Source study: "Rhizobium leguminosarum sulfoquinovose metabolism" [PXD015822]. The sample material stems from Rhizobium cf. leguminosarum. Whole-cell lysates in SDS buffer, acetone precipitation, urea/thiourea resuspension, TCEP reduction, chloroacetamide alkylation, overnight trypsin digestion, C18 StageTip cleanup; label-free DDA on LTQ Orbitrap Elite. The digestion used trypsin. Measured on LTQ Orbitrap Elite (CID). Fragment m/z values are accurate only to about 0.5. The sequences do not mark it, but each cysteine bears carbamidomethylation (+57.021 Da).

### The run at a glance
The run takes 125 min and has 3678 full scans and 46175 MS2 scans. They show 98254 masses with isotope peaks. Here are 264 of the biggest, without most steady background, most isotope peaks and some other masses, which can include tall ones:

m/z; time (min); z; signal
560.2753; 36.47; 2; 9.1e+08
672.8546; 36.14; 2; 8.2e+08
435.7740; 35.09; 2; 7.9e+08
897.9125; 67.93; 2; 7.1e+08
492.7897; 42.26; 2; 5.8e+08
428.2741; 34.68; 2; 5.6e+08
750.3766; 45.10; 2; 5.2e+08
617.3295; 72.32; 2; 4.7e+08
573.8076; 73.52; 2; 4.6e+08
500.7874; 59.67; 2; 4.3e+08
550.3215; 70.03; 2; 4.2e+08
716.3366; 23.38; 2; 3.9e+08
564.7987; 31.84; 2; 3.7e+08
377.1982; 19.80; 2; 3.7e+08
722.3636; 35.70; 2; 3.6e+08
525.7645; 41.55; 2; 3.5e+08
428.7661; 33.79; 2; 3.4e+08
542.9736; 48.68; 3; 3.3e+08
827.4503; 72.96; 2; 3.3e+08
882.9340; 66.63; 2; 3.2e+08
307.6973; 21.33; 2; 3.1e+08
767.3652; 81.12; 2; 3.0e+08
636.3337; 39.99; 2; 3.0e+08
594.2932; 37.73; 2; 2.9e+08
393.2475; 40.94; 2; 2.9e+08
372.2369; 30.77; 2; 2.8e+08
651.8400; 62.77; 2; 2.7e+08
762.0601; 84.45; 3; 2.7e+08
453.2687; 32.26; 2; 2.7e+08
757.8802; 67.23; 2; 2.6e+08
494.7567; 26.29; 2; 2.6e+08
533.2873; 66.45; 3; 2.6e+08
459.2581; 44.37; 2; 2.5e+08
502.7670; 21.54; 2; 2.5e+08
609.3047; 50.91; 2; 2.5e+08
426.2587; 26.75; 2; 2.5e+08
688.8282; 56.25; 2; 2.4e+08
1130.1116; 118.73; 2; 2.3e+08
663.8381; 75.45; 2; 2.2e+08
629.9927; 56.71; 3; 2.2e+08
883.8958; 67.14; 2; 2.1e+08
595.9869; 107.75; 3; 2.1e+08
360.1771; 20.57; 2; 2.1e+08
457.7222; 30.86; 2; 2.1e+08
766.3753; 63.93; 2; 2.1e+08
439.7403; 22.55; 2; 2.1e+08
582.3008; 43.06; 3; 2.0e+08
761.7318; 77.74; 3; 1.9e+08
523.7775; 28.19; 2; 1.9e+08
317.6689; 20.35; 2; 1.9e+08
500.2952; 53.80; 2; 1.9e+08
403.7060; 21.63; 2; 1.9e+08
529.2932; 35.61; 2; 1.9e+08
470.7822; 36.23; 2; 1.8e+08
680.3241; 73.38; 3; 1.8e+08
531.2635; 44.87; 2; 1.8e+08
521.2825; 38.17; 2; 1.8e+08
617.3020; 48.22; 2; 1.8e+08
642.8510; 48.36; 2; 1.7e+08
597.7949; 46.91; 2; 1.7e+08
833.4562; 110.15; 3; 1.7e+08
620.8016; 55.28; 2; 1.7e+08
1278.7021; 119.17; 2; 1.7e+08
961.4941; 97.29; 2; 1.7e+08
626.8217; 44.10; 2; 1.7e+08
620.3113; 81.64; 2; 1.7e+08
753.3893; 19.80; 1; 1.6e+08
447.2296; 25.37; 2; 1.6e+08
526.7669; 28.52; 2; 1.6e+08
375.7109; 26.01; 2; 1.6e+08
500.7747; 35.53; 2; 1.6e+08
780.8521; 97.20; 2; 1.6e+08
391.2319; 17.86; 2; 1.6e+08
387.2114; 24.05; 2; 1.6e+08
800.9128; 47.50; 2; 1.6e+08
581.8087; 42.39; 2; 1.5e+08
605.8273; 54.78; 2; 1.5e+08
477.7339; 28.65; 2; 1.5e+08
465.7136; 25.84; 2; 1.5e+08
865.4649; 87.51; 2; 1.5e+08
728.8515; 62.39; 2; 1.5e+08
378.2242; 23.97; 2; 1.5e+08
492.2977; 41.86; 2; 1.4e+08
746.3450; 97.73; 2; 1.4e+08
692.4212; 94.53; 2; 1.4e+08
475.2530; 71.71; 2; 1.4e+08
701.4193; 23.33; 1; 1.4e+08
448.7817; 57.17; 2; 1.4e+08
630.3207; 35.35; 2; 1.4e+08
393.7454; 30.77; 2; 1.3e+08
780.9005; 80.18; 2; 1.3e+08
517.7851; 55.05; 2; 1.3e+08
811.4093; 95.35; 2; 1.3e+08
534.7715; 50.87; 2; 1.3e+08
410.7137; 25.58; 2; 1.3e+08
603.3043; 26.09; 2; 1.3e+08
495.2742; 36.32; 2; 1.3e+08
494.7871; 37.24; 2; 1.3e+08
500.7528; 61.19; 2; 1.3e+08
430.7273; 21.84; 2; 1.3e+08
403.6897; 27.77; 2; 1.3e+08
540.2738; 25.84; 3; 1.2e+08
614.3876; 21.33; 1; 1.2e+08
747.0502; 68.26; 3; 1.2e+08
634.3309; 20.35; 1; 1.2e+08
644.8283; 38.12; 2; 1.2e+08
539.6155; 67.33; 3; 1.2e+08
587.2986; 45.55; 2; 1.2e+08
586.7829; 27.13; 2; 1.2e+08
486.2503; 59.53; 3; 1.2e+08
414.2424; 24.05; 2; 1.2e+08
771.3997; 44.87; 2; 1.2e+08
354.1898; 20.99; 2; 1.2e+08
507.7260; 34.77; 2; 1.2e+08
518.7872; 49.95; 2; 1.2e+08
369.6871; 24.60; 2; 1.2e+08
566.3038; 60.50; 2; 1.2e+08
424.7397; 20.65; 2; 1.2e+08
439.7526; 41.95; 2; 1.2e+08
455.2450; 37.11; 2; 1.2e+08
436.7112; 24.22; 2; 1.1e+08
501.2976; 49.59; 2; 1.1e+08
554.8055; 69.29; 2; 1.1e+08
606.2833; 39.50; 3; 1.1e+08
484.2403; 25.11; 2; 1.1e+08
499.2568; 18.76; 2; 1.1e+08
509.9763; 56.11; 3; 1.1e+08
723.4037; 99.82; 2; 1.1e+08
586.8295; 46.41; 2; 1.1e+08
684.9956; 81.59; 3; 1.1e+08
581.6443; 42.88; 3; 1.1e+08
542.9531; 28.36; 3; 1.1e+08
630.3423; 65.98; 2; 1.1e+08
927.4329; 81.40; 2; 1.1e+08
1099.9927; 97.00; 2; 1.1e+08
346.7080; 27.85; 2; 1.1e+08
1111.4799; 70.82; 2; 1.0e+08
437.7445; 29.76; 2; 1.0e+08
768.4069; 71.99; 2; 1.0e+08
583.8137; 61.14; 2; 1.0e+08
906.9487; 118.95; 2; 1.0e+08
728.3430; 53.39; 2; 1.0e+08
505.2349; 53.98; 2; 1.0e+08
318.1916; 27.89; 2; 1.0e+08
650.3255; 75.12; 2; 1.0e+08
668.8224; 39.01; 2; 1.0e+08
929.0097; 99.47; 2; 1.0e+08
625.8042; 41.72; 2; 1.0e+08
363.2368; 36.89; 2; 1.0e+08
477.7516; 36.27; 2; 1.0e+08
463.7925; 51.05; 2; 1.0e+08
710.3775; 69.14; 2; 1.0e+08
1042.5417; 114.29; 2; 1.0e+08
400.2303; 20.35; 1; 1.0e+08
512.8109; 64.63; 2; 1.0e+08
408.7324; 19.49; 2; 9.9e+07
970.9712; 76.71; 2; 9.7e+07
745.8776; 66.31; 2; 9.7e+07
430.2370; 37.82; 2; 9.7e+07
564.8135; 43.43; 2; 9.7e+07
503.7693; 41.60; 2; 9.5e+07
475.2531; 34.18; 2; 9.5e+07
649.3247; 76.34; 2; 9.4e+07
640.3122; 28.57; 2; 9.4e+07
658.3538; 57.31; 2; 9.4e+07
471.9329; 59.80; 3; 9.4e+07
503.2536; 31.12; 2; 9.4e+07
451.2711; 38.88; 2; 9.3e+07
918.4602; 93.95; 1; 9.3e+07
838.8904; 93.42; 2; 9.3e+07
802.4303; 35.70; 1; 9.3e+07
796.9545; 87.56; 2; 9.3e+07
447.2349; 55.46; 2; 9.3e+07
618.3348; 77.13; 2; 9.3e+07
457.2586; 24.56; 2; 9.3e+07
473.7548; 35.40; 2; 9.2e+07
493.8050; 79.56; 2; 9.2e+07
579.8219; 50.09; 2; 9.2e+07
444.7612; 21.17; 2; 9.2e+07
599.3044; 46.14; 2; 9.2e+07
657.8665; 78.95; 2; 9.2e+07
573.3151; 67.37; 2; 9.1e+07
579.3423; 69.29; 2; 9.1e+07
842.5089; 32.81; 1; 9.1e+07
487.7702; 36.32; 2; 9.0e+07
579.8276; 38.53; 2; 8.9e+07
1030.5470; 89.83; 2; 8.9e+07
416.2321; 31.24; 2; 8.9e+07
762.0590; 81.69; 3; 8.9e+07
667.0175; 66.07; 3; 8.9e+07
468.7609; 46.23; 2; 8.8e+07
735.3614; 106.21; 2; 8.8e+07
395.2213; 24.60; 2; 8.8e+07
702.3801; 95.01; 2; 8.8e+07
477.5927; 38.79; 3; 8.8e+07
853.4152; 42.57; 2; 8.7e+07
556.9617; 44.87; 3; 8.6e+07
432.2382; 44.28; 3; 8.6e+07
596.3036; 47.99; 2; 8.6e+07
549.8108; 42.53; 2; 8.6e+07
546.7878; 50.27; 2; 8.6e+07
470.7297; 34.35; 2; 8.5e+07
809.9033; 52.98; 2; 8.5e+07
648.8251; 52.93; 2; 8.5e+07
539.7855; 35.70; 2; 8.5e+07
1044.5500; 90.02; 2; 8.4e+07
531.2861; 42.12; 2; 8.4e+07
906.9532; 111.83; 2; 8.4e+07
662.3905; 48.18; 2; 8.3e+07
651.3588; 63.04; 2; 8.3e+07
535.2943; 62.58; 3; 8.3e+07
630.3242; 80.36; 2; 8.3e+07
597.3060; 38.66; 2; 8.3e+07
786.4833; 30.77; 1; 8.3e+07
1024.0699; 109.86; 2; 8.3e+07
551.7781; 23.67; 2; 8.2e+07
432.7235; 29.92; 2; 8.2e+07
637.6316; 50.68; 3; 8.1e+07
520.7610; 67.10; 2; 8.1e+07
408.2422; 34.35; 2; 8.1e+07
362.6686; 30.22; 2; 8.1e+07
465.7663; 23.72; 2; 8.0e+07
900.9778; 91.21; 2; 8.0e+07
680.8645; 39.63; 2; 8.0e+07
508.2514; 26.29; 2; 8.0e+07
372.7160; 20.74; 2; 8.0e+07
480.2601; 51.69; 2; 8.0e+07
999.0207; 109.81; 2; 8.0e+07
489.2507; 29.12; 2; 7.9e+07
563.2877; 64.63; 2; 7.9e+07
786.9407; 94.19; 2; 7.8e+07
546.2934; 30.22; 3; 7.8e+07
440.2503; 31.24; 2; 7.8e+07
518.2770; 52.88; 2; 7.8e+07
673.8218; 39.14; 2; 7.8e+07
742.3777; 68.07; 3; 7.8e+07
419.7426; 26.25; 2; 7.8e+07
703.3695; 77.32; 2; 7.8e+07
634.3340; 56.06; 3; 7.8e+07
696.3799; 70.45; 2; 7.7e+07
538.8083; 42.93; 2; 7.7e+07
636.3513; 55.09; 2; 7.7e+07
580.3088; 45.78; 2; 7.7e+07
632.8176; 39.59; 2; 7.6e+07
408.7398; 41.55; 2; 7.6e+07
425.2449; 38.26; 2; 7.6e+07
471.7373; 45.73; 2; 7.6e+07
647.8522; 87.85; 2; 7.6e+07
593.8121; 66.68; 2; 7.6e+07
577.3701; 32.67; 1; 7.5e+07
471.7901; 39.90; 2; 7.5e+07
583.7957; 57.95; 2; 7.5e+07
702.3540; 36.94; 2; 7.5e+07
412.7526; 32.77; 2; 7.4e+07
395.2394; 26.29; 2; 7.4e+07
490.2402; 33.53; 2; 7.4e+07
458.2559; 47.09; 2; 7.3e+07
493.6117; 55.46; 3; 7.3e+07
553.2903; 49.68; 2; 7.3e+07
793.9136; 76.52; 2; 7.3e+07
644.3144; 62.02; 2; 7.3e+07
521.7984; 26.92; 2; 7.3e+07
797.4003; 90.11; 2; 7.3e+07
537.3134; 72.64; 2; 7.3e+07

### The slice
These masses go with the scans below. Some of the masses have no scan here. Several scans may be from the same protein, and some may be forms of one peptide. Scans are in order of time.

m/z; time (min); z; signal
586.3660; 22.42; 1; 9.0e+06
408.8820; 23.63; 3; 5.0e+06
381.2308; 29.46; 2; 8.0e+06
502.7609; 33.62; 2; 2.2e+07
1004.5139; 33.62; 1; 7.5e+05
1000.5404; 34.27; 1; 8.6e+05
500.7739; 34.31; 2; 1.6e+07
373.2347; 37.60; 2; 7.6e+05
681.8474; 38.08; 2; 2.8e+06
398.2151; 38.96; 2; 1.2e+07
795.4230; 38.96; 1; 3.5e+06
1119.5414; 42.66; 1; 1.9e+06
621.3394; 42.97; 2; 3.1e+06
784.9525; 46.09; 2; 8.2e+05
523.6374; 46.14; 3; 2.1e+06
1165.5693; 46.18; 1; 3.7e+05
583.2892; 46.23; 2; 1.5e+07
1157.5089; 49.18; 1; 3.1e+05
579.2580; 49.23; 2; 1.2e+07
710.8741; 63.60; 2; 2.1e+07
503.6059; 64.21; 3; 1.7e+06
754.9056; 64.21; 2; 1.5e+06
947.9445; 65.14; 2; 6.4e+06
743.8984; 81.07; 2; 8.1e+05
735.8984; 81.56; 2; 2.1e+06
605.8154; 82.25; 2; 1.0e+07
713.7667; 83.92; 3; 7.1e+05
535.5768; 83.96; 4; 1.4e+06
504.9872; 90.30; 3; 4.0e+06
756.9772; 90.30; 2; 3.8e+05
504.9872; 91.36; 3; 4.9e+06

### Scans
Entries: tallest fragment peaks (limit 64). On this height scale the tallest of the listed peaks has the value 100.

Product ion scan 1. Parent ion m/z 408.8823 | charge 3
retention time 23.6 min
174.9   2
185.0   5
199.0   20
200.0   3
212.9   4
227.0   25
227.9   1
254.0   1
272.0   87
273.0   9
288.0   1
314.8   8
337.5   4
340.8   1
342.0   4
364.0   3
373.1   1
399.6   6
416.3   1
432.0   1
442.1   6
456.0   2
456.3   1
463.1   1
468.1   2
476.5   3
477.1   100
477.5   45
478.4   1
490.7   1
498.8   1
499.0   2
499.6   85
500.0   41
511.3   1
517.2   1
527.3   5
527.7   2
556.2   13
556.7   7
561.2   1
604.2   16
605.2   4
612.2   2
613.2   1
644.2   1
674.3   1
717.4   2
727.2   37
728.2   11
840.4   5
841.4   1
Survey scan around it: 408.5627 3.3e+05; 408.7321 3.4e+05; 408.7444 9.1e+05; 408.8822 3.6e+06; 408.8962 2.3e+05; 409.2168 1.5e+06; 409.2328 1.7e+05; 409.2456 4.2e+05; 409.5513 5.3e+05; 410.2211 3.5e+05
Potential peptides:
1. ILDGDRPADPR | 65%
Protein: Chaperone protein HtpG (htpG, A0A7Y2R8K5, Rhizobium laguerreae), if the peptide is right
Identified fragments: a2 = 199.0; b2 = 227.0; y2 = 272.0; b3 = 342.0; y8++ = 442.1; b9-H2O++ = 468.1; b9++ = 477.1; y9++ = 499.6; y10++ = 556.2

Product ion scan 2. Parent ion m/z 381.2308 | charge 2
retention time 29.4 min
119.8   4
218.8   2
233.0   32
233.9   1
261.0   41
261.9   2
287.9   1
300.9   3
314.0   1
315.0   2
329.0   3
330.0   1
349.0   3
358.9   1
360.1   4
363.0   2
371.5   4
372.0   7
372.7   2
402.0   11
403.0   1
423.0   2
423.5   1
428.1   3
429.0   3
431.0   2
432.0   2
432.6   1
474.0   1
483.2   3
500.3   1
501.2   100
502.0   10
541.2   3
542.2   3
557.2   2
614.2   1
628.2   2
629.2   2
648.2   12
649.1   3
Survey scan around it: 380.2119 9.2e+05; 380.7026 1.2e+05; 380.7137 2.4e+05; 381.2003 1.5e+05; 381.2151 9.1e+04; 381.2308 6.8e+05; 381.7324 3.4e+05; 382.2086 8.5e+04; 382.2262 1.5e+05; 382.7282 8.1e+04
Potential peptides:
1. IFVTPGK | 60%
Identified fragments: immonium F = 119.8; a2 = 233.0; b2 = 261.0; y3 = 300.9; b3 = 360.1; y4 = 402.0; y4 iso1 = 403.0; y5-H2O = 483.2; y5 = 501.2; y5 iso1 = 502.0; b5-NH3 = 541.2; y6 = 648.2; y6 iso1 = 649.1

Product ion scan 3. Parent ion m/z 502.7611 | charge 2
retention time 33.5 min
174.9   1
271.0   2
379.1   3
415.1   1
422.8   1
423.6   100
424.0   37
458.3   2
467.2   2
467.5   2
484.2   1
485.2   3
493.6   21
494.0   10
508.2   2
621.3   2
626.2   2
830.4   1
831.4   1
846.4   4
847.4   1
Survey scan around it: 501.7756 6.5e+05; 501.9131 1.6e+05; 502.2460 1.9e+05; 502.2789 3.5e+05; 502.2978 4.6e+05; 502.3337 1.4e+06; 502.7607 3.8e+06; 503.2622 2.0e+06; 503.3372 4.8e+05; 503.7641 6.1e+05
Potential peptides:
1. ASPQLEGFR | 99%
Protein: Chaperone protein HtpG (htpG, A0A7Y2R8K5, Rhizobium laguerreae)
Identified fragments: y3 = 379.1; y7++ = 423.6; precursor-H2O++ = 493.6; y4 = 508.2; b6 = 626.2; b8 = 830.4; y7 = 846.4; y7 iso1 = 847.4

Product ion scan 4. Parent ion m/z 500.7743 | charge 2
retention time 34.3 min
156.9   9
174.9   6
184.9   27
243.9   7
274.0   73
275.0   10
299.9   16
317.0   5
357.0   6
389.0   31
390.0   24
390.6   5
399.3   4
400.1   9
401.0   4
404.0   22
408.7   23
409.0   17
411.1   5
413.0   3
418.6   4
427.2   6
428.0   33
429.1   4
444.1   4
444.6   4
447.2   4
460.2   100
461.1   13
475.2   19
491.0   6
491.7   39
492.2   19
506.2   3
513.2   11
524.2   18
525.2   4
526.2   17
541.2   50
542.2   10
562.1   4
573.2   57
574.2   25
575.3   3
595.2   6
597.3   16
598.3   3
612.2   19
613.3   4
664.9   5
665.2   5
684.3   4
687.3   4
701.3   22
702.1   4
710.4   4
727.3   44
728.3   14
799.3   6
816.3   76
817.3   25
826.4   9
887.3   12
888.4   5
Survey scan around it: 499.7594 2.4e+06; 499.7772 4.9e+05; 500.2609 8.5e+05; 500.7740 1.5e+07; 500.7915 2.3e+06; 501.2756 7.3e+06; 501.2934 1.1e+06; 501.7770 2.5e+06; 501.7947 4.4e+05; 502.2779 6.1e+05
Potential peptides:
1. LADQIADVR | 99%
Protein: Chaperone protein HtpG (htpG, A0A7Y2R8K5, Rhizobium laguerreae)
Identified fragments: y1-H2O or a2 = 156.9; y1 = 174.9; b2 = 184.9; y2 = 274.0; b3 = 299.9; y3 = 389.0; y7++ = 408.7; b4-NH3 = 411.1; b4 = 428.0; b4 iso1 = 429.1; y8++ = 444.1; y4 = 460.2; y4 iso1 = 461.1; precursor-H2O++ = 491.7; a5 = 513.2; b5-NH3 = 524.2; b5-NH3 iso1 = 525.2; b5 = 541.2; b5 iso1 = 542.2; y5 = 573.2; y5 iso1 = 574.2; b6-NH3 = 595.2; b6 = 612.2; b6 iso1 = 613.3; y6-NH3 = 684.3; y6 = 701.3; y6 iso1 = 702.1; b7 = 727.3; b7 iso1 = 728.3; y7-NH3 = 799.3; y7 = 816.3; y7 iso1 = 817.3; b8 = 826.4; y8 = 887.3; y8 iso1 = 888.4

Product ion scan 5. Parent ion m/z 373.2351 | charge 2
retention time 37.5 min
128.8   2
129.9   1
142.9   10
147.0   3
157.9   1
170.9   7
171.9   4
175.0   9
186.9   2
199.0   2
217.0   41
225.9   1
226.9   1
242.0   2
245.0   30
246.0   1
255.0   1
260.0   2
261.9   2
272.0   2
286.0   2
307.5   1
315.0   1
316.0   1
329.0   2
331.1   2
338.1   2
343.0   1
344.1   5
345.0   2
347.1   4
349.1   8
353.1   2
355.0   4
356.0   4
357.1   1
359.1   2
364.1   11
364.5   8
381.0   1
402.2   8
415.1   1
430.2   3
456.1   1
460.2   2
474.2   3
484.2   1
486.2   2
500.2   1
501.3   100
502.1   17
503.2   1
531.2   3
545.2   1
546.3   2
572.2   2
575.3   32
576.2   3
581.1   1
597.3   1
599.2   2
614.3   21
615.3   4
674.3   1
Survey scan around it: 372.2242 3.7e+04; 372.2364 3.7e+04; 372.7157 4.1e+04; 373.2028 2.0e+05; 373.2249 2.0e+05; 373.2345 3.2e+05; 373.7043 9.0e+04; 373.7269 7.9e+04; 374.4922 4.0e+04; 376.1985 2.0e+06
Potential peptides:
1. MIVAALK | 99%
Protein: GntR family transcriptional regulator (CUJ84_Chr000656, A0A2K9YYI5, Rhizobium leguminosarum)
Identified fragments: y1 = 147.0; a2 = 217.0; b2 = 245.0; y2 = 260.0; b3 = 344.1; precursor-H2O++ = 364.1; y4 = 402.2; y5 = 501.3; y5 iso1 = 502.1; y6 = 614.3; y6 iso1 = 615.3

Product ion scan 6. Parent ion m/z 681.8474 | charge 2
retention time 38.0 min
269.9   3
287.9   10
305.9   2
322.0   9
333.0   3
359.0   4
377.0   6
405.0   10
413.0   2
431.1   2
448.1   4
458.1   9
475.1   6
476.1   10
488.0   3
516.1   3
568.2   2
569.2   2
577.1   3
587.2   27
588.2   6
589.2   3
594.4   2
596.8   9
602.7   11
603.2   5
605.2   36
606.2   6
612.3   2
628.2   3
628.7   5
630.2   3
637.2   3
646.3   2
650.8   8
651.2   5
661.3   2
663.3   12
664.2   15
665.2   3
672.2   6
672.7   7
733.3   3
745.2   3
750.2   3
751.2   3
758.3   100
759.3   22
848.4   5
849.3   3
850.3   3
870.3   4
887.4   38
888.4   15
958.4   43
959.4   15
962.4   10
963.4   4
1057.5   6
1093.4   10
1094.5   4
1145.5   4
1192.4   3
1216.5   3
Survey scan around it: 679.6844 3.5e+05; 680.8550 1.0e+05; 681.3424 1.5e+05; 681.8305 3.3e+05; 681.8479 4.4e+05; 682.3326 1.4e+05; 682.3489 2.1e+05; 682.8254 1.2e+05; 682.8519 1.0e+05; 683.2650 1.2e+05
Potential peptides:
1. GTFVAEPSVEQAK | 99%
Protein: GntR family transcriptional regulator (CUJ84_Chr000656, A0A2K9YYI5, Rhizobium leguminosarum)
Identified fragments: b3-H2O = 287.9; b3 = 305.9; y6-H2O++ = 322.0; b4 = 405.0; a5 = 448.1; b5-H2O or y4-NH3 = 458.1; y4 = 475.1; b5 = 476.1; b6-H2O = 587.2; b6-H2O iso1 = 588.2; y11++ = 602.7; b6 = 605.2; b6 iso1 = 606.2; y6 = 661.3; precursor-H2O++ = 672.7; y7 = 758.3; y7 iso1 = 759.3; y8 = 887.4; y9 = 958.4; y9 iso1 = 959.4; y10 = 1057.5; b11 = 1145.5; b12 = 1216.5

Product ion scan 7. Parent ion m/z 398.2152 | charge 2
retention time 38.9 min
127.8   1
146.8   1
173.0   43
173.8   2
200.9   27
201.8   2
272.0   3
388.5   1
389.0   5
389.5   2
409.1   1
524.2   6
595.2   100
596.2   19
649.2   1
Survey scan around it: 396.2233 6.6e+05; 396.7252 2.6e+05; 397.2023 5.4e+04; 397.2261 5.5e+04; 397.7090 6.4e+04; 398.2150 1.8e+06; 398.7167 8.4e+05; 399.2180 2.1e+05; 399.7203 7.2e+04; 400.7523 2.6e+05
Potential peptides:
1. SLADYVK | 99%
Protein: Chaperone protein HtpG (htpG, A0A7Y2R8K5, Rhizobium laguerreae)
Identified fragments: a2 = 173.0; b2 = 200.9; b3 = 272.0; precursor-H2O++ = 389.0; y3 = 409.1; y4 = 524.2; y5 = 595.2; y5 iso1 = 596.2; b6 = 649.2

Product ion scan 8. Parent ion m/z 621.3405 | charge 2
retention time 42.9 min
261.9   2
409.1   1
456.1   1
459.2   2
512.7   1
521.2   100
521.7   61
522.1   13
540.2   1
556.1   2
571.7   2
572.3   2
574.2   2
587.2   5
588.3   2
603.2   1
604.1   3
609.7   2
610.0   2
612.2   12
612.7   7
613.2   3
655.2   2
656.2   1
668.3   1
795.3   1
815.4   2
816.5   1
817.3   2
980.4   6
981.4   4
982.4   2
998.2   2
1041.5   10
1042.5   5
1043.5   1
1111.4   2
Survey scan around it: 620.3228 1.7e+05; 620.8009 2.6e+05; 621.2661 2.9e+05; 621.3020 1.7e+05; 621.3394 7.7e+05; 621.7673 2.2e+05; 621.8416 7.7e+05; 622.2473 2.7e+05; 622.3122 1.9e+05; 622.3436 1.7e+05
Potential peptides:
1. VTPEQLDALQK | 98%
Protein: GntR family transcriptional regulator (CUJ84_Chr000656, A0A2K9YYI5, Rhizobium leguminosarum)
Identified fragments: y9++ = 521.2; y5-H2O = 556.1; y5 = 574.2; precursor-H2O++ = 612.2; y9 = 1041.5; y9 iso1 = 1042.5

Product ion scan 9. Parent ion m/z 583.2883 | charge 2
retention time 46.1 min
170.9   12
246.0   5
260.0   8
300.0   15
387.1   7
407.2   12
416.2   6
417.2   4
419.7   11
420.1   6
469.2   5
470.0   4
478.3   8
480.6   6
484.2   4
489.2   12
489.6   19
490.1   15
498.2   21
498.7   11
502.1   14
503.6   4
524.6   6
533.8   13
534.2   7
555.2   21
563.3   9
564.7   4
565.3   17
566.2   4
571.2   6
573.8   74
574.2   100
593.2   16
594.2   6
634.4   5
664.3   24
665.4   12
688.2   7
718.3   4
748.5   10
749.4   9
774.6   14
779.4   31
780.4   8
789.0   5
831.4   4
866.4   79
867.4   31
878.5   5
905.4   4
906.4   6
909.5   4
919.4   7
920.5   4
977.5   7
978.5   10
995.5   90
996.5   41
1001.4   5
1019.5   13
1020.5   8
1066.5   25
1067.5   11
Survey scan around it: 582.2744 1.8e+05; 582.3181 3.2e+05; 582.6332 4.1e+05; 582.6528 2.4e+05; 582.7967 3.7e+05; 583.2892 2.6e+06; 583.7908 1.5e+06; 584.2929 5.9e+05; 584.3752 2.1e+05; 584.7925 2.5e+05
Potential peptides:
1. VAESDADAFLK | 99%
Protein: Chaperone protein HtpG (htpG, A0A7Y2R8K5, Rhizobium laguerreae)
Identified fragments: y2 = 260.0; b3 = 300.0; b4 = 387.1; y3 = 407.2; y4 = 478.3; b5-H2O = 484.2; y9-H2O++ = 489.2; y9++ = 498.2; b5 = 502.1; y10++ = 533.8; b6-H2O = 555.2; precursor-H2O++ = 574.2; y5 = 593.2; y5 iso1 = 594.2; y6 = 664.3; y6 iso1 = 665.4; b7 = 688.2; y7 = 779.4; y7 iso1 = 780.4; y8 = 866.4; y8 iso1 = 867.4; b9 = 906.4; y9-H2O = 977.5; y9-NH3 = 978.5; y9 = 995.5; y9 iso1 = 996.5; b10-H2O = 1001.4; b10 = 1019.5; b10 iso1 = 1020.5; y10 = 1066.5; y10 iso1 = 1067.5

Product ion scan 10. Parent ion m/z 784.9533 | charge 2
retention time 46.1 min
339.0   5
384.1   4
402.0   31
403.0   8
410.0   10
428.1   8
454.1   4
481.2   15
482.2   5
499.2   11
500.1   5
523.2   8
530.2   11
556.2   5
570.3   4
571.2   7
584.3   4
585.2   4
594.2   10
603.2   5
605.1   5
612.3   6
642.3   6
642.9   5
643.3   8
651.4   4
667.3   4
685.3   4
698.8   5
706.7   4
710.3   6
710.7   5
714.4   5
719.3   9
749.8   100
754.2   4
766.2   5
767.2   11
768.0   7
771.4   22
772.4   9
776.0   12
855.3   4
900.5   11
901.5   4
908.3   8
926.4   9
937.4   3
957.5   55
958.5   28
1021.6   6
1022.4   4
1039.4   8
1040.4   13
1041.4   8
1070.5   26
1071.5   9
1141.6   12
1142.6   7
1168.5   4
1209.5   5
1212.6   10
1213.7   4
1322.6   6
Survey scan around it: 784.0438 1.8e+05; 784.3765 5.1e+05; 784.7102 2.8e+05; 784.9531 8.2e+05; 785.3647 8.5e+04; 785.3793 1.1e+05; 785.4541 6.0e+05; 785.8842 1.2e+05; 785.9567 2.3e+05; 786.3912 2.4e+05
Potential peptides:
1. ATLAAAIGEGALKPGTK | 99%
Protein: GntR family transcriptional regulator (CUJ84_Chr000656, A0A2K9YYI5, Rhizobium leguminosarum)
Identified fragments: y4-H2O = 384.1; y4 = 402.0; y4 iso1 = 403.0; b5-H2O = 410.0; b5 = 428.1; b6-H2O = 481.2; b6 = 499.2; b6 iso1 = 500.1; y5 = 530.2; b7-H2O = 594.2; b7 = 612.3; y14++ = 642.3; y6 = 643.3; b8-H2O = 651.4; y15++ = 698.8; y7 = 714.4; y16++ = 749.8; y8 = 771.4; y8 iso1 = 772.4; precursor-H2O++ = 776.0; b10 = 855.3; y9 = 900.5; y9 iso1 = 901.5; b11-H2O = 908.3; b11 = 926.4; y10 = 957.5; y10 iso1 = 958.5; b12-H2O = 1021.6; b12 = 1039.4; y11 = 1070.5; y11 iso1 = 1071.5; y12 = 1141.6; y12 iso1 = 1142.6; y13 = 1212.6; y13 iso1 = 1213.7

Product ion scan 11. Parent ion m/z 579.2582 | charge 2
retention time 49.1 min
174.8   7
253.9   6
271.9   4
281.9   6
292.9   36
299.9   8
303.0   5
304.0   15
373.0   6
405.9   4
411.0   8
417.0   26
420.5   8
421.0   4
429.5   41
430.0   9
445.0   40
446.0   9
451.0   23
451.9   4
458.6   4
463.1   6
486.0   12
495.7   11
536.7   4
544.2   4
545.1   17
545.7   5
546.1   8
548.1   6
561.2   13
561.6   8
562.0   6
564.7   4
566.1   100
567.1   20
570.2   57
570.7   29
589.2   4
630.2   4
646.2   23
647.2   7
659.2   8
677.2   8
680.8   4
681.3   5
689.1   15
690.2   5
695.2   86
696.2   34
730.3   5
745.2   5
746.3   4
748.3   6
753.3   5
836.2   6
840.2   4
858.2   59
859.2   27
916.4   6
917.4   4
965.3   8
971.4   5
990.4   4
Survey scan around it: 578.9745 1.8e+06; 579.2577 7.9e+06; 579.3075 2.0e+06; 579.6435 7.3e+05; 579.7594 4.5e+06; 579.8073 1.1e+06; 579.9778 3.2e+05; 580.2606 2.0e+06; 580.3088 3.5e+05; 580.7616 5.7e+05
Potential peptides:
1. EGIYEDFER | 99%
Protein: Chaperone protein HtpG (htpG, A0A7Y2R8K5, Rhizobium laguerreae)
Identified fragments: b3-H2O = 281.9; b3 = 299.9; y2 = 304.0; y6-H2O++ = 420.5; y6++ = 429.5; b4-H2O = 445.0; b4-H2O iso1 = 446.0; y3 = 451.0; y3 iso1 = 451.9; b4 = 463.1; y7++ = 486.0; y4-H2O = 548.1; y4 = 566.1; y4 iso1 = 567.1; precursor-H2O++ = 570.2; y5-H2O = 677.2; b6-H2O = 689.1; b6-H2O iso1 = 690.2; y5 = 695.2; y5 iso1 = 696.2; b7-H2O = 836.2; y6-H2O = 840.2; y6 = 858.2; y6 iso1 = 859.2; b8-H2O = 965.3; y7 = 971.4

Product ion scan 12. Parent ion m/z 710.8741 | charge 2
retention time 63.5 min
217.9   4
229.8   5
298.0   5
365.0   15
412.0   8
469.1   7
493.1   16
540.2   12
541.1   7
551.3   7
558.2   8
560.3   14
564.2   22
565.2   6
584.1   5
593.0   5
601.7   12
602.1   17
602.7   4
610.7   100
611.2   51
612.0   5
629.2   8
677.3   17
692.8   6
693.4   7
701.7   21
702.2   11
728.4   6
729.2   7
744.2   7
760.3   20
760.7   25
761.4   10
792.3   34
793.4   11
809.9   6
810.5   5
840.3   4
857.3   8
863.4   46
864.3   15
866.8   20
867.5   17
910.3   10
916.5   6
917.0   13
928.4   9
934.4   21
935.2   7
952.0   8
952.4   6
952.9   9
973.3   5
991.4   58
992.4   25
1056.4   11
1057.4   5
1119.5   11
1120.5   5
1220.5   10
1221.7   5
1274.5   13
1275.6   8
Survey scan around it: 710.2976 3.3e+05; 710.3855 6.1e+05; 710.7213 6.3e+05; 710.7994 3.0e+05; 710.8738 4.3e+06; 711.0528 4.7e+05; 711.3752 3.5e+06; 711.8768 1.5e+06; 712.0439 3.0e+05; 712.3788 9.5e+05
Potential peptides:
1. SITQGAADLAQFAK | 99%
Protein: Chaperone protein HtpG (htpG, A0A7Y2R8K5, Rhizobium laguerreae)
Identified fragments: y2 = 217.9; y3 = 365.0; b4-H2O = 412.0; b5-H2O = 469.1; y4 = 493.1; b6-H2O = 540.2; b6 = 558.2; y11++ = 560.3; y5 = 564.2; y5 iso1 = 565.2; y12-H2O++ = 601.7; y12++ = 610.7; b7 = 629.2; y6 = 677.3; precursor-H2O++ = 701.7; b8 = 744.2; y7 = 792.3; y7 iso1 = 793.4; b9-NH3 = 840.3; b9 = 857.3; y8 = 863.4; y8 iso1 = 864.3; b10-H2O = 910.3; y9-H2O = 916.5; b10 = 928.4; y9 = 934.4; y9 iso1 = 935.2; y10-H2O = 973.3; y10 = 991.4; y10 iso1 = 992.4; b11 = 1056.4; b11 iso1 = 1057.4; y11 = 1119.5; y11 iso1 = 1120.5; y12 = 1220.5; y12 iso1 = 1221.7; b13 = 1274.5; b13 iso1 = 1275.6

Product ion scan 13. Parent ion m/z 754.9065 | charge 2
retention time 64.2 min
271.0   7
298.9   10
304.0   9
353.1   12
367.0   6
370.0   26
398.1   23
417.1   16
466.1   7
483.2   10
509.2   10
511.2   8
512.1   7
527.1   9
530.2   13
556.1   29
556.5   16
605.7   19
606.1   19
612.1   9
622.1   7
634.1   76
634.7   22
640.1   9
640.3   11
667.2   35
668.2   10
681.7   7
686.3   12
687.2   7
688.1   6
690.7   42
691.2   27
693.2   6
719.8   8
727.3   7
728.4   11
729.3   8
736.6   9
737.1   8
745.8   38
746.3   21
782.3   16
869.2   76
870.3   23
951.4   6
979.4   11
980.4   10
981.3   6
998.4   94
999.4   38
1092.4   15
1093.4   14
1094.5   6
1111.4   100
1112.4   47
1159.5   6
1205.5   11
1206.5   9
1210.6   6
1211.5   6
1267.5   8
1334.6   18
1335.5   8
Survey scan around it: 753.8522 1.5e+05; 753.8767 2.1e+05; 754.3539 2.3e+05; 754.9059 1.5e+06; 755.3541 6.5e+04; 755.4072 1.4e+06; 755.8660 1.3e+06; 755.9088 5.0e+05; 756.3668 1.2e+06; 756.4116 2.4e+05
Potential peptides:
1. GALGVLESDHLLER | 99%
Protein: GntR family transcriptional regulator (CUJ84_Chr000656, A0A2K9YYI5, Rhizobium leguminosarum)
Identified fragments: a4 = 271.0; b4 = 298.9; y2 = 304.0; a5 = 370.0; b5 = 398.1; y3 = 417.1; a6 = 483.2; b6 = 511.2; y4 = 530.2; y9++ = 556.1; y10++ = 605.7; b7-H2O = 622.1; y11++ = 634.1; b7 = 640.3; y5 = 667.2; y5 iso1 = 668.2; y12-H2O++ = 681.7; y12++ = 690.7; b8 = 727.3; precursor-H2O++ = 745.8; y6 = 782.3; y7 = 869.2; y7 iso1 = 870.3; a10 = 951.4; b10 = 979.4; y8 = 998.4; y8 iso1 = 999.4; b11 = 1092.4; y9 = 1111.4; y9 iso1 = 1112.4; b12 = 1205.5; b12 iso1 = 1206.5; y10 = 1210.6; y11 = 1267.5; b13 = 1334.6; b13 iso1 = 1335.5

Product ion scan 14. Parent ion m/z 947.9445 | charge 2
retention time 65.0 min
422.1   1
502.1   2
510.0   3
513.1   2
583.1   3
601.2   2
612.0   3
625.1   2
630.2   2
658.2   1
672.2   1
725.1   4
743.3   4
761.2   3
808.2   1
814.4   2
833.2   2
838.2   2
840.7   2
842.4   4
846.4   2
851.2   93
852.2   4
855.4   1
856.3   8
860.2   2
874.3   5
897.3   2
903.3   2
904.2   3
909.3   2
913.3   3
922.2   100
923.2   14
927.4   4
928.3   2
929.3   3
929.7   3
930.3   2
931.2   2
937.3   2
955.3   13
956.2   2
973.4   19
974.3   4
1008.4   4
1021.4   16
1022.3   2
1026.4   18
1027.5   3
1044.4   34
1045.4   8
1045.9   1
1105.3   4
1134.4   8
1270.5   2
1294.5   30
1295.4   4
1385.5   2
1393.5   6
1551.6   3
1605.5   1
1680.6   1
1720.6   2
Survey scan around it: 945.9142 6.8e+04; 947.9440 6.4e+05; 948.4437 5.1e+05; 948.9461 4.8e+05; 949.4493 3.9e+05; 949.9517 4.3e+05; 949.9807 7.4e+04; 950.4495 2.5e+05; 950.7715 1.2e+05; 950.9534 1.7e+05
Potential peptides:
1. LTESAVCLVAPEDGYDR | 99%
Protein: Chaperone protein HtpG (htpG, A0A7Y2R8K5, Rhizobium laguerreae)
Identified fragments: b5 = 502.1; y4 = 510.0; b6-H2O = 583.1; b6 = 601.2; y5 = 625.1; b7-H2O = 743.3; b7 = 761.2; y15++ = 840.7; y7 = 851.2; y7 iso1 = 852.2; b8-H2O = 856.3; b8 = 874.3; y8-H2O = 904.2; y8 = 922.2; y8 iso1 = 923.2; b9-H2O = 955.3; b9-H2O iso1 = 956.2; b9 = 973.4; b9 iso1 = 974.3; y9 = 1021.4; y9 iso1 = 1022.3; b10-H2O = 1026.4; b10-H2O iso1 = 1027.5; b10 = 1044.4; b10 iso1 = 1045.4; y10 = 1134.4; b12 = 1270.5; y11 = 1294.5; y11 iso1 = 1295.4; b13 = 1385.5; y12 = 1393.5; y14 = 1551.6

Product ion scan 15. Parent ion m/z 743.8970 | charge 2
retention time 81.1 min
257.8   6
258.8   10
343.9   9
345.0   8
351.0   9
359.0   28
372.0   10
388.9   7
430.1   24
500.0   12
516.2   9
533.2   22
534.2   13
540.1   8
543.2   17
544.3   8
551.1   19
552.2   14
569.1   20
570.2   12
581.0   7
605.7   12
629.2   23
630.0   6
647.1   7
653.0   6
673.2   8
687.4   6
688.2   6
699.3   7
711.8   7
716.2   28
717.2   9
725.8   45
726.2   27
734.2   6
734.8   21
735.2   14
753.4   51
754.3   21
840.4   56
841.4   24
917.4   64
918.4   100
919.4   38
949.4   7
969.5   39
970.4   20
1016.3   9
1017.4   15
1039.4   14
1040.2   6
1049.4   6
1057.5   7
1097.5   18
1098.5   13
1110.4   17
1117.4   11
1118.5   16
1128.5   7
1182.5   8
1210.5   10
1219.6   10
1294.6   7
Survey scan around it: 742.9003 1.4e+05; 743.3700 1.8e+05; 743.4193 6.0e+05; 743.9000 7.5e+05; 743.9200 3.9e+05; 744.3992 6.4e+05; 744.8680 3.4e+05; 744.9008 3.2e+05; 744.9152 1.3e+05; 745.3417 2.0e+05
Potential peptides:
1. EM[Oxidation]IQESPILAAIR | 99%
Protein: Chaperone protein HtpG (htpG, A0A7Y2R8K5, Rhizobium laguerreae)
Identified fragments: y3 = 359.0; b3-H2O = 372.0; y4 = 430.1; b4-H2O = 500.0; y5 = 543.2; y5 iso1 = 544.3; y11++ = 605.7; b5-H2O = 629.2; b5-H2O iso1 = 630.0; b5 = 647.1; b6-H2O = 716.2; b6-H2O iso1 = 717.2; b6 = 734.2; precursor-H2O++ = 734.8; y7 = 753.4; y7 iso1 = 754.3; y8 = 840.4; y8 iso1 = 841.4; y9 = 969.5; y9 iso1 = 970.4; b9-H2O = 1039.4; b9-H2O iso1 = 1040.2; b9 = 1057.5; y10 = 1097.5; y10 iso1 = 1098.5; b10-H2O = 1110.4; b10 = 1128.5; b11-NH3 = 1182.5; y11 = 1210.5; b12-H2O = 1294.6

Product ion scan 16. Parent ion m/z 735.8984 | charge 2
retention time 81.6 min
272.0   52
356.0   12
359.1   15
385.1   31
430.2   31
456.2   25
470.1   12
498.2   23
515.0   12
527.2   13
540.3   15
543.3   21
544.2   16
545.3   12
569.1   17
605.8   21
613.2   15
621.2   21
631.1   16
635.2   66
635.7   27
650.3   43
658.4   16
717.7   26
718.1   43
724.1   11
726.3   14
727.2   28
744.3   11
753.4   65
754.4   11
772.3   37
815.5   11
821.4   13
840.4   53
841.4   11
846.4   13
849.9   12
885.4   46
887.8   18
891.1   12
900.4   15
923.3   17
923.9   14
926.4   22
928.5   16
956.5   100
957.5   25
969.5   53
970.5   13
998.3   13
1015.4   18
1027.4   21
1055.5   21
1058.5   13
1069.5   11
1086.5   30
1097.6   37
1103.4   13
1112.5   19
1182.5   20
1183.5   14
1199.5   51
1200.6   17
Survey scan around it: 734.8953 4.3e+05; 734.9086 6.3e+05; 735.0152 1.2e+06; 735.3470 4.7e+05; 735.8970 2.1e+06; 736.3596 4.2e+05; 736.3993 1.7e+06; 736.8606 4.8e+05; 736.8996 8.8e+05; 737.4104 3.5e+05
Against scan 15, this peptide measures about 16.00 Da lighter. Recurring here: scan 15's y3, y4, y5, y7, y8, y9, y10 and y11++. Moved by the same mass: that scan's b5 to 631.1, b6 to 718.1, b10 to 1112.5.
Potential peptides:
1. EMIQESPILAAIR | 98%
Protein: Chaperone protein HtpG (htpG, A0A7Y2R8K5, Rhizobium laguerreae)
Identified fragments: b3-H2O = 356.0; y3 = 359.1; y4 = 430.2; y5 = 543.3; y11++ = 605.8; b5-H2O = 613.2; b5 = 631.1; b6 = 718.1; y7 = 753.4; y7 iso1 = 754.4; y8 = 840.4; y8 iso1 = 841.4; a8 = 900.4; b8 = 928.5; y9 = 969.5; y9 iso1 = 970.5; y10 = 1097.6; b10 = 1112.5

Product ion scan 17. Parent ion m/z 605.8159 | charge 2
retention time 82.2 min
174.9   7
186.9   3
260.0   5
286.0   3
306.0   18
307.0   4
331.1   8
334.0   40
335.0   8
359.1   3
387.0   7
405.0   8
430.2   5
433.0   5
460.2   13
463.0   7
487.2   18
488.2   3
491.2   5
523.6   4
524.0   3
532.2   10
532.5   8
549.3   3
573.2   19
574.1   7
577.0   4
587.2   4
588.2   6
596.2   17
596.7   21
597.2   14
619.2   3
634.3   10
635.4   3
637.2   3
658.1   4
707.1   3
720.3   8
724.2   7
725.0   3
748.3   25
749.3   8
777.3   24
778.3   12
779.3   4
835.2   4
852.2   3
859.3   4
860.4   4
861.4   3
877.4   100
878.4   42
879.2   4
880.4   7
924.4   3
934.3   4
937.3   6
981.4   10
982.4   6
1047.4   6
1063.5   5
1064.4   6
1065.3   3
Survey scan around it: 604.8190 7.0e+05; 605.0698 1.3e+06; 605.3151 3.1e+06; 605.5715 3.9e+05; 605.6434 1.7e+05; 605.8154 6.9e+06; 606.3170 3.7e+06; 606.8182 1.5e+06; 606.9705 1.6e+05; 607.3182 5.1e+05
Potential peptides:
1. FWENFGAVLK | 99%
Protein: Chaperone protein HtpG (htpG, A0A7Y2R8K5, Rhizobium laguerreae)
Identified fragments: y2 = 260.0; a2 = 306.0; b2 = 334.0; y3 = 359.1; y4 = 430.2; b3 = 463.0; y5 = 487.2; y5 iso1 = 488.2; y9++ = 532.2; b4 = 577.0; precursor-H2O++ = 596.7; y6 = 634.3; y6 iso1 = 635.4; b5-NH3 = 707.1; b5 = 724.2; y7 = 748.3; y7 iso1 = 749.3; b7-NH3 = 835.2; b7 = 852.2; y8-H2O = 859.3; y8 = 877.4; y8 iso1 = 878.4; b8-NH3 = 934.3; b9-NH3 = 1047.4; y9 = 1063.5; b9 = 1064.4; b9 iso1 = 1065.3

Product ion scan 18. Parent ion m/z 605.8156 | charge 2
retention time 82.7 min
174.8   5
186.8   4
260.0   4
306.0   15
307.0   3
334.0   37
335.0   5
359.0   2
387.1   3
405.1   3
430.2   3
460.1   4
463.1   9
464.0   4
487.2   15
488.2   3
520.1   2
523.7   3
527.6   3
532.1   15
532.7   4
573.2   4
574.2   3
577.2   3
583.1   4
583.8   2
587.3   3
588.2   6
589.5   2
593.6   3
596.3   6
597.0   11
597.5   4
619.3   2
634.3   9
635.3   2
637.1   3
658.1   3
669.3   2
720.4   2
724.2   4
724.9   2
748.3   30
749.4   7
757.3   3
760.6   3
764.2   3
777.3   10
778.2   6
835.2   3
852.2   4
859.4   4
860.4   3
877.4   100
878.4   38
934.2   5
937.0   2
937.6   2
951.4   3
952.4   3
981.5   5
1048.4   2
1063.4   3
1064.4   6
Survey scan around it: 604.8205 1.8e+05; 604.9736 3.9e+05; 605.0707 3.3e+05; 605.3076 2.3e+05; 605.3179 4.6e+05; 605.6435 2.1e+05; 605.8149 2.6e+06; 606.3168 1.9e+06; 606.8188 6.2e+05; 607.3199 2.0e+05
Same precursor as scan 17. Recurring here: scan 17's b9, y4, y5, y6, y7, y8, y9 and y9++.
Potential peptides:
1. FWENFGAVLK | 99%
Protein: Chaperone protein HtpG (htpG, A0A7Y2R8K5, Rhizobium laguerreae)
Identified fragments: a2 = 306.0; b2 = 334.0; y4 = 430.2; b3 = 463.1; b3 iso1 = 464.0; y5 = 487.2; y5 iso1 = 488.2; y9++ = 532.1; b4 = 577.2; precursor-H2O++ = 597.0; y6 = 634.3; y6 iso1 = 635.3; b5 = 724.2; y7 = 748.3; y7 iso1 = 749.4; b6-NH3 = 764.2; b7-NH3 = 835.2; b7 = 852.2; y8-H2O = 859.4; y8 = 877.4; y8 iso1 = 878.4; b8-NH3 = 934.2; b8 = 951.4; y9 = 1063.4; b9 = 1064.4

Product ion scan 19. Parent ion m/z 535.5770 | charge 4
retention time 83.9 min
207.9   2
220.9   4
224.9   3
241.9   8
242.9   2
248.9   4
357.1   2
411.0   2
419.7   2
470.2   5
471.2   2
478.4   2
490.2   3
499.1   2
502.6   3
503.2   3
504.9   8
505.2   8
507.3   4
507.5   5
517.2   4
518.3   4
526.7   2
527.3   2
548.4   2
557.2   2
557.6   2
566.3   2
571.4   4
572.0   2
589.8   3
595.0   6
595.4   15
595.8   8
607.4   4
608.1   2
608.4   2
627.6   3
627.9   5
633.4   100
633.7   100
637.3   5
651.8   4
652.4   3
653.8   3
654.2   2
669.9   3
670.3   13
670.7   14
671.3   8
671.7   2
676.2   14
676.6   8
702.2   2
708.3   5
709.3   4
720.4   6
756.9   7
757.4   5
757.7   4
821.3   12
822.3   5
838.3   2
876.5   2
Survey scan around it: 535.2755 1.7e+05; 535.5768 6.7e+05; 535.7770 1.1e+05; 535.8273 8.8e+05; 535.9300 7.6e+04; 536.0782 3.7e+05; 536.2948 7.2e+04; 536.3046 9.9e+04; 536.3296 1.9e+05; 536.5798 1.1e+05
Potential peptides:
1. LQDAAKPILEINLLHPLIK | 99%
Protein: Chaperone protein HtpG (htpG, A0A7Y2R8K5, Rhizobium laguerreae)
Identified fragments: b3 = 357.1; y4 = 470.2; y4 iso1 = 471.2; y10++ = 595.4; y5 = 607.4; y17+++ = 633.4; y11++ = 651.8; y18-H2O+++ = 670.3; y18+++ = 676.2; y6 = 720.4; y14++ = 821.3

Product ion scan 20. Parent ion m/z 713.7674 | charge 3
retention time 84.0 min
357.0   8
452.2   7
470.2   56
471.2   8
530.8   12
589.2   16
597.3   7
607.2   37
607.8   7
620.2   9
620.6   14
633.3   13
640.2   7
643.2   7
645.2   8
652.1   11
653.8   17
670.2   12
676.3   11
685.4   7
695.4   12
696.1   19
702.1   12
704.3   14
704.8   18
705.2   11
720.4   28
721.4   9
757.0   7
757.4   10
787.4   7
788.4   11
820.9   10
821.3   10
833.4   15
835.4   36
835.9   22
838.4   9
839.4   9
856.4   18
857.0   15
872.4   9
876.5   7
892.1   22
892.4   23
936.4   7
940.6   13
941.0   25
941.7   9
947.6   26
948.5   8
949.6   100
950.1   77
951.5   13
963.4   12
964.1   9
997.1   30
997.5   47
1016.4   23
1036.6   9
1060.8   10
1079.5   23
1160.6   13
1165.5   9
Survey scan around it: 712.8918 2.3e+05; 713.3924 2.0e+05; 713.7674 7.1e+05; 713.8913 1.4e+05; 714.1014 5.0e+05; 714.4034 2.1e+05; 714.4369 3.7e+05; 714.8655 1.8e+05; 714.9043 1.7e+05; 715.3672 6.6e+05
The same neutral mass as scan 19, at another charge and at about the same time. Shared peaks include scan 19's b3, y4, y5, y6, y11++, y14++ and y18+++.
Potential peptides:
1. LQDAAKPILEINLLHPLIK | 99%
Protein: Chaperone protein HtpG (htpG, A0A7Y2R8K5, Rhizobium laguerreae)
Identified fragments: b3 = 357.0; y4-H2O = 452.2; y4 = 470.2; y9++ = 530.8; b11++ = 597.3; y5 = 607.2; y11++ = 652.1; b12++ = 653.8; y18+++ = 676.3; y6 = 720.4; y6 iso1 = 721.4; y13++ = 757.0; y14++ = 821.3; y7 = 833.4; b15++ = 835.4; y15++ = 856.4; y16++ = 892.4; b17++ or y17-H2O++ = 940.6; y8 = 947.6; y8 iso1 = 948.5; y17++ = 949.6; b18++ = 997.5; b10 = 1079.5

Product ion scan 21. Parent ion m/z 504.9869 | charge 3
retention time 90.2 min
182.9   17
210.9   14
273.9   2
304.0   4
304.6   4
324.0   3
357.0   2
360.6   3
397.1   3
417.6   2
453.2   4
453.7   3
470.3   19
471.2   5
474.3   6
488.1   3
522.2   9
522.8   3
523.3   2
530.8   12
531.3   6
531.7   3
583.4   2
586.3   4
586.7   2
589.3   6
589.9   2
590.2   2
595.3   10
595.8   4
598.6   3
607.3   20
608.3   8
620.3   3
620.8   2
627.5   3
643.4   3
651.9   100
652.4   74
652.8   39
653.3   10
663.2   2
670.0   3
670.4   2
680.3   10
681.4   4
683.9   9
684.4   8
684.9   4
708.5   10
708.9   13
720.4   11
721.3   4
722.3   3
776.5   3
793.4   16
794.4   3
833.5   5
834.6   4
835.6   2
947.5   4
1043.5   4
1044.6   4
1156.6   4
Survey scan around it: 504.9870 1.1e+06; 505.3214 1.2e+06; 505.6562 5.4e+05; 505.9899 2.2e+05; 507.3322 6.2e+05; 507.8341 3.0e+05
Against scan 19, the neutral mass is about 626.34 Da lighter. The peaks in common include that scan's y4, y5, y6, y10++ and y11++.
Potential peptides:
1. PILEINLLHPLIK | 99%
Protein: Chaperone protein HtpG (htpG, A0A7Y2R8K5, Rhizobium laguerreae)
Identified fragments: b4 = 453.2; b8++ = 453.7; y4 = 470.3; y4 iso1 = 471.2; y8++ = 474.3; b9++ = 522.2; y9++ = 530.8; y5-H2O = 589.3; y10++ = 595.3; y5 = 607.3; y5 iso1 = 608.3; b11++ = 627.5; y11++ = 651.9; b6 = 680.3; b6 iso1 = 681.4; b12++ = 683.9; y12++ = 708.9; y6 = 720.4; y6 iso1 = 721.3; b7 = 793.4; b7 iso1 = 794.4; y7 = 833.5; y8 = 947.5; b9 = 1043.5

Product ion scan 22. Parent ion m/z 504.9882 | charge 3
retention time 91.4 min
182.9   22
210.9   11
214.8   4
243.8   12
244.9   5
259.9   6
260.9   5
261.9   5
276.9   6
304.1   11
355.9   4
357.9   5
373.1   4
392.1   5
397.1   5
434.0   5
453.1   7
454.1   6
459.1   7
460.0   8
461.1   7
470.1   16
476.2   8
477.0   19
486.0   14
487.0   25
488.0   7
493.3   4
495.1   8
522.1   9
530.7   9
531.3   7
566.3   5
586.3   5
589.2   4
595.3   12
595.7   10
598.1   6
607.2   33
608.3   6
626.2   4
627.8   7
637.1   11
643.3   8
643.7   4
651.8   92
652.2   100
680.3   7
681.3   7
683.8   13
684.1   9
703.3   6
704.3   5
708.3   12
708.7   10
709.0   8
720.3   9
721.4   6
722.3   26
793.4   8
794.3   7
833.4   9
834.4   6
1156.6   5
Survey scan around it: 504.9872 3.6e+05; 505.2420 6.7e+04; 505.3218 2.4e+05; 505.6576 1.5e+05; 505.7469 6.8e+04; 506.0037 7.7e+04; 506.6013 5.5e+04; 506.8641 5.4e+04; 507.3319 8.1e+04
The same precursor as scan 21. The peaks in common include scan 21's b12++, y4, y5, y6, y7, y9++, y10++ and y11++.
Potential peptides:
1. PILEINLLHPLIK | 99%
Protein: Chaperone protein HtpG (htpG, A0A7Y2R8K5, Rhizobium laguerreae)
Identified fragments: a2 = 182.9; b2 = 210.9; y2 = 259.9; y5++ = 304.1; y3 = 373.1; y4 = 470.1; y9++ = 530.7; b5 = 566.3; y5-H2O = 589.2; y10++ = 595.3; y5 = 607.2; y5 iso1 = 608.3; y11++ = 652.2; b6 = 680.3; b12++ = 683.8; y6-NH3 = 703.3; y12++ = 708.3; y6 = 720.3; y6 iso1 = 721.4; b7 = 793.4; y7 = 833.4; y7 iso1 = 834.4

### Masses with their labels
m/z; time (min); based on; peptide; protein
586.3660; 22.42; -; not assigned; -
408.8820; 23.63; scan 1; ILDGDRPADPR (uncertain); htpG, if the peptide is right
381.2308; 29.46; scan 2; IFVTPGK (uncertain); -
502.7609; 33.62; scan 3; ASPQLEGFR; htpG
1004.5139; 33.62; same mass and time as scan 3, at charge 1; ASPQLEGFR; htpG
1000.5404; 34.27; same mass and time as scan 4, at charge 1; LADQIADVR; htpG
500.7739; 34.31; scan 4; LADQIADVR; htpG
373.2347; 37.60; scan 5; MIVAALK; GntR family transcriptional regulator (A0A2K9YYI5)
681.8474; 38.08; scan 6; GTFVAEPSVEQAK; GntR family transcriptional regulator (A0A2K9YYI5)
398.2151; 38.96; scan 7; SLADYVK; htpG
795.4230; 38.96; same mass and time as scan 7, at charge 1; SLADYVK; htpG
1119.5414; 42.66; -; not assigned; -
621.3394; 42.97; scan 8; VTPEQLDALQK; GntR family transcriptional regulator (A0A2K9YYI5)
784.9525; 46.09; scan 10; ATLAAAIGEGALKPGTK; GntR family transcriptional regulator (A0A2K9YYI5)
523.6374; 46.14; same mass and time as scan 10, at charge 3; ATLAAAIGEGALKPGTK; GntR family transcriptional regulator (A0A2K9YYI5)
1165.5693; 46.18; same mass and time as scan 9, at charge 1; VAESDADAFLK; htpG
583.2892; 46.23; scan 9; VAESDADAFLK; htpG
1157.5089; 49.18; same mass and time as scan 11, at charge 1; EGIYEDFER; htpG
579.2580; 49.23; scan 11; EGIYEDFER; htpG
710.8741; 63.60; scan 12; SITQGAADLAQFAK; htpG
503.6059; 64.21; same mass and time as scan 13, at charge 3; GALGVLESDHLLER; GntR family transcriptional regulator (A0A2K9YYI5)
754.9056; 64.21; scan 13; GALGVLESDHLLER; GntR family transcriptional regulator (A0A2K9YYI5)
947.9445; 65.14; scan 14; LTESAVCLVAPEDGYDR; htpG
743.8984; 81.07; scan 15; EM[Oxidation]IQESPILAAIR; htpG
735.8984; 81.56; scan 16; EMIQESPILAAIR; htpG
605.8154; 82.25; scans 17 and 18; FWENFGAVLK; htpG
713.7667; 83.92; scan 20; LQDAAKPILEINLLHPLIK; htpG
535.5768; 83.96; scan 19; LQDAAKPILEINLLHPLIK; htpG
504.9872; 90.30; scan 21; PILEINLLHPLIK; htpG
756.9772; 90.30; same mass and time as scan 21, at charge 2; PILEINLLHPLIK; htpG
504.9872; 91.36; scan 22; PILEINLLHPLIK; htpG

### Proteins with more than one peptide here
- Scans 3, 4, 7, 9, 11, 12, 14, 15, 16, 17, 18, 19, 20, 21 and 22: 11 peptides of Chaperone protein HtpG (htpG, A0A7Y2R8K5, Rhizobium laguerreae). These scans cover residues 338-350, 364-393, 414-420, 442-450, 481-494, 519-527, 532-548 and 560-578 of its 629 residues. Scan 1 may belong here too.
- Scans 5, 6, 8, 10 and 13: 5 peptides of GntR family transcriptional regulator (CUJ84_Chr000656, A0A2K9YYI5, Rhizobium leguminosarum). These scans cover residues 34-50, 69-82, 87-99, 120-130 and 200-206 of its 248 residues.